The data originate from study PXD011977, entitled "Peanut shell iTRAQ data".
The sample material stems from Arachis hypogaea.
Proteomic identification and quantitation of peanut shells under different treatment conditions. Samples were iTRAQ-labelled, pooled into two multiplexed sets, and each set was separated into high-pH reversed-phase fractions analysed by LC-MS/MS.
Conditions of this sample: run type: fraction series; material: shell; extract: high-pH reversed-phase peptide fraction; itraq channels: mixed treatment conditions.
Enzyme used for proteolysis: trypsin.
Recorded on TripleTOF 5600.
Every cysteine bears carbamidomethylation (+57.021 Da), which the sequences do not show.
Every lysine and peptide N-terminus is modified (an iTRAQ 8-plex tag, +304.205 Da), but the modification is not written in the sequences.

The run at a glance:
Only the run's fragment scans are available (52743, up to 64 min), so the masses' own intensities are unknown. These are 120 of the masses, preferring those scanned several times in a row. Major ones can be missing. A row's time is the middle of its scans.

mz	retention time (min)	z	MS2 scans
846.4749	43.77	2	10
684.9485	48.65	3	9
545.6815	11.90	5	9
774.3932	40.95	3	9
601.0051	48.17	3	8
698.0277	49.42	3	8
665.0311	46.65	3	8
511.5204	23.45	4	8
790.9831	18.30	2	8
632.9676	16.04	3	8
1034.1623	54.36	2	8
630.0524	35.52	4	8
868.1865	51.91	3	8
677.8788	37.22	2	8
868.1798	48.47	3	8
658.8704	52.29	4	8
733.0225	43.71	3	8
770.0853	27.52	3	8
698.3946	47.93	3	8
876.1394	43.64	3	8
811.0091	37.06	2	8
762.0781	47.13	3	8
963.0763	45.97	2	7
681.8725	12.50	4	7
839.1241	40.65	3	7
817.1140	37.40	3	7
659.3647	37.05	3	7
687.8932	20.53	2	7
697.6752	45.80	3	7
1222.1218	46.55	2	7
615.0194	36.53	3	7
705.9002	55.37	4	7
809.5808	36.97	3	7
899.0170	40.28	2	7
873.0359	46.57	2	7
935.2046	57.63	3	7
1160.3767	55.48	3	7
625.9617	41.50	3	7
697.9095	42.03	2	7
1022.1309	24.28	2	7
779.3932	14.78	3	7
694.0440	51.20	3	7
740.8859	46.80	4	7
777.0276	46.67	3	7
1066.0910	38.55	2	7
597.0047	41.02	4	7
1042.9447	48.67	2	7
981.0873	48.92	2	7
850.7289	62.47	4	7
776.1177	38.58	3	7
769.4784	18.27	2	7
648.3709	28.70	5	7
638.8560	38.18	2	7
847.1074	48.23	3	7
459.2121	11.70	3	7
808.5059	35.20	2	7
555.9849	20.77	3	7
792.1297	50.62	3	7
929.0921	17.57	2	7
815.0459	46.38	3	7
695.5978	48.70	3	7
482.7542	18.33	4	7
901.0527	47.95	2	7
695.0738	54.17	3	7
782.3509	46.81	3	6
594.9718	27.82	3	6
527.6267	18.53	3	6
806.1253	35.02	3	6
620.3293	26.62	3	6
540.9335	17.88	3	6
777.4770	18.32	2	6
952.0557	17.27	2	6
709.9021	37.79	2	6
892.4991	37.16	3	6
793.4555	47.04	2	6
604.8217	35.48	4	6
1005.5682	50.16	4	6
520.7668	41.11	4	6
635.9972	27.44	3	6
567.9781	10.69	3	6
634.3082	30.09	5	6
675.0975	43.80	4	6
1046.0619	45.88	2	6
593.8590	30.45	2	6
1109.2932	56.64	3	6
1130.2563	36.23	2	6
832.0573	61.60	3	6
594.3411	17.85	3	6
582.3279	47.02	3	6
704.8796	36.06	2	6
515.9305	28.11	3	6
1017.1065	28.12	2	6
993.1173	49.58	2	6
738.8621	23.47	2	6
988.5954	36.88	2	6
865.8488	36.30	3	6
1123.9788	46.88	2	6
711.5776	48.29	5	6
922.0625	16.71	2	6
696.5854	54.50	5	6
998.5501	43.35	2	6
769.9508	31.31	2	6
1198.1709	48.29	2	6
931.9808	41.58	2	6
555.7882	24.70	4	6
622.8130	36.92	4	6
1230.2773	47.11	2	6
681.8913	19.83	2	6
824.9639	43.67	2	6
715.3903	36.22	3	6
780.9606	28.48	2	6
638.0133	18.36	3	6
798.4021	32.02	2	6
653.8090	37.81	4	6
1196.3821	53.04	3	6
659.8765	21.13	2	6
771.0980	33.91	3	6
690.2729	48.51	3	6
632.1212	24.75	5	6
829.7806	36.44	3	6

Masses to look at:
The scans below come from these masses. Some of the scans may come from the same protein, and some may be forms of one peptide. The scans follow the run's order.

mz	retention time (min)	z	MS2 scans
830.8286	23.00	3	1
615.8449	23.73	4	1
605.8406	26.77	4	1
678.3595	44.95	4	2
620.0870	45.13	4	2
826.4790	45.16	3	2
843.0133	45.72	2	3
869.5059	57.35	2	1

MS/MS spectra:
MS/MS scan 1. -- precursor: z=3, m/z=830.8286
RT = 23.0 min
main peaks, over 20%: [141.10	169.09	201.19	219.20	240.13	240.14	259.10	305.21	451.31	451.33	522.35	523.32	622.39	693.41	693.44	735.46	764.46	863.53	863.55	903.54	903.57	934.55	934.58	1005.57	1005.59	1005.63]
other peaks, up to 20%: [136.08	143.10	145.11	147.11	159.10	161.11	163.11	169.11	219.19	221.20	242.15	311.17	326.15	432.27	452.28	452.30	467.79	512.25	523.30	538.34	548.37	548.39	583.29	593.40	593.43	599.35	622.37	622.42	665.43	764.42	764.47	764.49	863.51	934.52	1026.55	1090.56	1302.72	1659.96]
Peaks accounted for: {"242.15": "internal AVA", "305.21": "cleaved tag", "451.33": "y1+", "452.28": "b1+", "522.35": "y2+", "523.32": "b2+", "593.40": "y3+", "622.39": "b3+", "665.43": "a4+", "693.41": "b4+", "735.46": "y5+", "764.46": "b5+", "863.53": "b6+", "903.57": "y7+", "934.55": "b7+", "1005.59": "b8+"}
Rank 1: FAVAAVAAPAAGTGGAPAAAAAK
Chance of being right: 99%
Source protein: a variant or close relative of 60S acidic ribosomal protein P0 (Ahy_B07g087898, A0A444YD77)

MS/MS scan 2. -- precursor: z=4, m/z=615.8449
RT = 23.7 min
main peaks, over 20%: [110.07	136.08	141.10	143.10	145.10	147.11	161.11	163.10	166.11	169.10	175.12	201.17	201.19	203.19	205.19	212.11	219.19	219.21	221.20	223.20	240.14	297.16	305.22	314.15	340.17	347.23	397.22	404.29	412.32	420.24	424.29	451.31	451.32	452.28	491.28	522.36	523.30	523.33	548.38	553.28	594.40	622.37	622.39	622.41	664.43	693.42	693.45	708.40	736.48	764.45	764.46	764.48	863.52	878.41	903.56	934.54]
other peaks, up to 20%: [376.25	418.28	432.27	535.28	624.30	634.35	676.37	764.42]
Peaks accounted for: {"240.14": "internal AAP", "424.29": "a1+", "451.32": "y1+", "452.28": "b1+", "522.36": "y2+", "523.33": "b2+", "594.40": "a3+", "622.39": "b3+", "664.43": "y4+", "693.42": "b4+", "764.46": "b5+", "863.52": "b6+", "903.56": "y7+"}
Rank 1: FAVAAVAAPAAGAGGAPAAAAAK
Chance of being right: 90%
Source protein: 60S acidic ribosomal protein P0 (Ahy_B07g087898, A0A444YD77)

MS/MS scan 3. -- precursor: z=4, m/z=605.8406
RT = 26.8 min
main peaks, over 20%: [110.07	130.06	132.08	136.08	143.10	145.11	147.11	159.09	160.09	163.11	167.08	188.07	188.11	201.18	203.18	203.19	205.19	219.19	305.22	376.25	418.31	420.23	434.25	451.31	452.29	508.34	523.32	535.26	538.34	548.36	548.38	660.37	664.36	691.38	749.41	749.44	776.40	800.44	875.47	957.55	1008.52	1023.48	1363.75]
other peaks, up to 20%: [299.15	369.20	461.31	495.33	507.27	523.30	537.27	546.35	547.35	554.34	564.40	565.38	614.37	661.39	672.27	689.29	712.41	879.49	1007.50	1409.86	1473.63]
Peaks accounted for: no assignments
Rank 1: unknown

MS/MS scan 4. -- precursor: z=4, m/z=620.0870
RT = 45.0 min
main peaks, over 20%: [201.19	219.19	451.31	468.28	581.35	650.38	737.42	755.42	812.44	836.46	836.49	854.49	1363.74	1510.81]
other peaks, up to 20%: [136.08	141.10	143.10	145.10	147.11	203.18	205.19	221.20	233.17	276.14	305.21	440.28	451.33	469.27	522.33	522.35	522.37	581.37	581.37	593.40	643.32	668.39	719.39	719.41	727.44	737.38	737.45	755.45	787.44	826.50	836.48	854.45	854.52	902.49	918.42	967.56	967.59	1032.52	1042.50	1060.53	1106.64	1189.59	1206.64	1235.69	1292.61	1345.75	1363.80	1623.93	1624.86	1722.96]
Peaks accounted for: {"136.08": "imm. Y", "276.14": "internal FQ", "305.21": "cleaved tag", "440.28": "a1+", "451.31": "y1+", "468.28": "b1+", "522.35": "y2+", "581.37": "b2+", "593.40": "y3+", "650.38": "b3-H2O+", "668.39": "b3+", "737.42": "b4-H2O+", "755.42": "b4+", "812.44": "y11++", "836.48": "b5-H2O+", "854.49": "b5+", "967.56": "b6+", "1106.64": "y7+", "1235.69": "y8+", "1345.75": "y9-H2O+", "1363.74": "y9+", "1510.81": "y10+", "1623.93": "y11+", "1722.96": "y12+"}
Rank 1: YLSSVLFQELRDEAAK
Chance of being right: 99%
Source protein: Cysteine synthase (Ahy_B04g072149, A0A444ZMJ6)

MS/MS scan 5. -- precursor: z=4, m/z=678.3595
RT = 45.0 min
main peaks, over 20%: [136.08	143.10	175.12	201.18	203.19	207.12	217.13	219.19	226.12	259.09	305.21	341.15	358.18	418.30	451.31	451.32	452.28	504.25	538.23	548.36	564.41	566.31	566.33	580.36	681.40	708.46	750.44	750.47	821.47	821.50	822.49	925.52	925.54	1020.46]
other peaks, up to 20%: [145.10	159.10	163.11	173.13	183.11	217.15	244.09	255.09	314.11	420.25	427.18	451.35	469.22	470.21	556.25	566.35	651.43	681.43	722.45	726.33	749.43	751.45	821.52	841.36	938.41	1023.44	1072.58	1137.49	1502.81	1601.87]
Peaks accounted for: {"136.08": "imm. Y", "226.12": "internal APG", "244.09": "internal GAD", "305.21": "cleaved tag", "451.32": "y1+", "452.28": "b1+", "566.33": "b2+", "580.36": "y2+", "681.40": "y3+", "722.45": "a4+", "750.44": "b4+", "925.54": "y5+", "1072.58": "y6+"}
Rank 1: FNIAAPGADQSVYFPFTEK
Chance of being right: 90%
Source protein: Sucrose synthase (Ahy_B05g075716, A0A444Z1T8)

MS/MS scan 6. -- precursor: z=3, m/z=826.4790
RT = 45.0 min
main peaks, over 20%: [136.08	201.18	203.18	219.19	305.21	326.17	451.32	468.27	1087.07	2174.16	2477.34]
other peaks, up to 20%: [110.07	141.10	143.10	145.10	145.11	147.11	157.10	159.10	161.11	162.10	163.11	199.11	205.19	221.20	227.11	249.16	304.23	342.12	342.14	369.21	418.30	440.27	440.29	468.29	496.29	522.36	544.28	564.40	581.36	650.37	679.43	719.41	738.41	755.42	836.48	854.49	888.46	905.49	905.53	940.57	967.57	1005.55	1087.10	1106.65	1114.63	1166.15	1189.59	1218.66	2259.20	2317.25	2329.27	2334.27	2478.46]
Same neutral mass as scan 4, in a different charge state and at about the same time. Shared peaks include that scan's b1+, b2+, b4+, b5+, b6+, y1+, y2+ and y7+.
Peaks accounted for: {"136.08": "imm. Y", "305.21": "cleaved tag", "440.29": "a1+", "451.32": "y1+", "468.27": "b1+", "522.36": "y2+", "581.36": "b2+", "650.37": "b3-H2O+", "755.42": "b4+", "836.48": "b5-H2O+", "854.49": "b5+", "905.49": "y13++", "967.57": "b6+", "1005.55": "y15++", "1106.65": "y7+", "1114.63": "b7+", "1218.66": "y8-NH3+"}
Rank 1: YLSSVLFQELRDEAAK
Chance of being right: 99%
Source protein: Cysteine synthase (Ahy_B04g072149, A0A444ZMJ6)

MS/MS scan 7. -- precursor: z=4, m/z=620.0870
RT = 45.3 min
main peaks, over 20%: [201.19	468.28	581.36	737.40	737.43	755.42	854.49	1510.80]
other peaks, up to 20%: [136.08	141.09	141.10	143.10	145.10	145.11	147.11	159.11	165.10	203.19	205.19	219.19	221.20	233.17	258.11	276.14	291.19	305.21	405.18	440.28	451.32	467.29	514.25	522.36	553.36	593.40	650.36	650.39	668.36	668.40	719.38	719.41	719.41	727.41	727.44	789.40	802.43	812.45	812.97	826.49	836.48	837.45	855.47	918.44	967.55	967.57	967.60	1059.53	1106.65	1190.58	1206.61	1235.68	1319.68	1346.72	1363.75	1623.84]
The same precursor as scan 4 and at about the same time. Shared peaks include scan 4's y1+, y2+, y3+, y7+, y8+, y9+, y10+ and y11++.
Peaks accounted for: {"136.08": "imm. Y", "258.11": "internal QE", "305.21": "cleaved tag", "405.18": "internal FQE", "440.28": "a1+", "451.32": "y1+", "468.28": "b1+", "522.36": "y2+", "553.36": "a2+", "581.36": "b2+", "593.40": "y3+", "650.39": "b3-H2O+", "668.40": "b3+", "737.40": "b4-H2O+", "755.42": "b4+", "812.45": "y11++", "826.49": "a5+", "836.48": "b5-H2O+", "837.45": "y5+", "854.49": "b5+", "967.57": "b6+", "1106.65": "y7+", "1235.68": "y8+", "1346.72": "y9-NH3+", "1363.75": "y9+", "1510.80": "y10+"}
Rank 1: YLSSVLFQELRDEAAK
Chance of being right: 99%
Source protein: Cysteine synthase (Ahy_B04g072149, A0A444ZMJ6)

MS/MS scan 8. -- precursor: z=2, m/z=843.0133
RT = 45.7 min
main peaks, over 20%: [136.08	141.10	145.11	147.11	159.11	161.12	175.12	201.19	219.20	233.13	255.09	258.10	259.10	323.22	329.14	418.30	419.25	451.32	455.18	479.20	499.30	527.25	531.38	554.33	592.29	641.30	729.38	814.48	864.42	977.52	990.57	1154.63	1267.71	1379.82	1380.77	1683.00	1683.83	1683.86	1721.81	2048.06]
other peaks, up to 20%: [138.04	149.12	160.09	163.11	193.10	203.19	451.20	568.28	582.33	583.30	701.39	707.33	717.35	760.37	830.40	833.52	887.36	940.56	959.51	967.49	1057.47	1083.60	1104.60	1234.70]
Peaks accounted for: {"418.30": "b1+", "451.32": "y1+", "531.38": "b2+", "990.57": "b6+", "1083.60": "y6+", "1154.63": "y7+", "1234.70": "b8+", "1267.71": "y8+"}
Rank 1: ILAMEQMLK
Chance of being right: 90%
Source protein: Uncharacterized protein (Ahy_B03g066622, A0A445A4H6)

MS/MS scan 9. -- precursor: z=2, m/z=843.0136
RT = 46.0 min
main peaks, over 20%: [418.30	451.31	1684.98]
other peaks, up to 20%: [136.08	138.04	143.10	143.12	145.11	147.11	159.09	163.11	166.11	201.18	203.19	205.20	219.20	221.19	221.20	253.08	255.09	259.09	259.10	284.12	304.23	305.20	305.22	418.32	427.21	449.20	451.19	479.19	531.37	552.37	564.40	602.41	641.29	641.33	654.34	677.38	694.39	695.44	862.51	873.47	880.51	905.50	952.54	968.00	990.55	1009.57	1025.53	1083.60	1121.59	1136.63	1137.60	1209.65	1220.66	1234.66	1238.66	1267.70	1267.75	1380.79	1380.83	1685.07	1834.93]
Same precursor as scan 8 and at about the same time. Shared peaks include scan 8's b1+, b2+, b6+, y1+, y6+ and y8+.
Peaks accounted for: {"418.30": "b1+", "451.31": "y1+", "531.37": "b2+", "564.40": "y2+", "602.41": "b3+", "695.44": "y3+", "862.51": "b5+", "952.54": "y5+", "990.55": "b6+", "1083.60": "y6+", "1121.59": "b7+", "1136.63": "y7-H2O+", "1137.60": "y7-NH3+", "1234.66": "b8+", "1267.70": "y8+", "1684.98": "precursor+"}
Rank 1: ILAMEQMLK
Chance of being right: 99%
Source protein: Uncharacterized protein (Ahy_B03g066622, A0A445A4H6)

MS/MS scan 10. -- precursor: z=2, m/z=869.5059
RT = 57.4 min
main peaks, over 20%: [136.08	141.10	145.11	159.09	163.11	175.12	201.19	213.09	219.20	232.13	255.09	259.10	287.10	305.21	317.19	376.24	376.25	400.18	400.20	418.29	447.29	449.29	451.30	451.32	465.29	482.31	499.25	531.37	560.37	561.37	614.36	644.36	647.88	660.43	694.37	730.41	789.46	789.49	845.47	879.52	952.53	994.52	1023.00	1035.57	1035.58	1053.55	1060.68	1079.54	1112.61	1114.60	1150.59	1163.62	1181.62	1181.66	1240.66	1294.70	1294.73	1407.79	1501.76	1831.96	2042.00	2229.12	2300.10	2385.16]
Peaks accounted for: {"136.08": "imm. Y", "232.13": "y2+", "305.21": "cleaved tag", "418.29": "b1+", "531.37": "b2+", "660.43": "b3+", "789.46": "b4+", "952.53": "b5+", "1035.57": "b6-H2O+", "1053.55": "b6+", "1163.62": "b7-H2O+", "1181.62": "b7+", "1294.73": "b8+", "1407.79": "b9+"}
Rank 1: LLEEYTQILVVN
Chance of being right: 99%
Source protein: 60S acidic ribosomal protein P0 (Ahy_B07g087898, A0A444YD77)

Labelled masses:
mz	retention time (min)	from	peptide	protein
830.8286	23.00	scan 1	FAVAAVAAPAAGTGGAPAAAAAK	a variant or close relative of 60S acidic ribosomal protein P0 (A0A444YD77)
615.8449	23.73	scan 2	FAVAAVAAPAAGAGGAPAAAAAK	60S acidic ribosomal protein P0 (A0A444YD77)
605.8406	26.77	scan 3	no label	-
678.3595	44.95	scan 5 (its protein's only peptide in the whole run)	FNIAAPGADQSVYFPFTEK	Sucrose synthase (A0A444Z1T8) (rests on one peptide)
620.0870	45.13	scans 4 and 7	YLSSVLFQELRDEAAK	Cysteine synthase (A0A444ZMJ6)
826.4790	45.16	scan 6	YLSSVLFQELRDEAAK	Cysteine synthase (A0A444ZMJ6)
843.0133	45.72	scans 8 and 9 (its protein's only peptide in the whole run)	ILAMEQMLK	Uncharacterized protein (A0A445A4H6) (rests on one peptide)
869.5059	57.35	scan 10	LLEEYTQILVVN	60S acidic ribosomal protein P0 (A0A444YD77)

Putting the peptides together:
- Scans 1, 2 and 10: 3 peptides of 60S acidic ribosomal protein P0 (Ahy_B07g087898, A0A444YD77) or of its close relatives.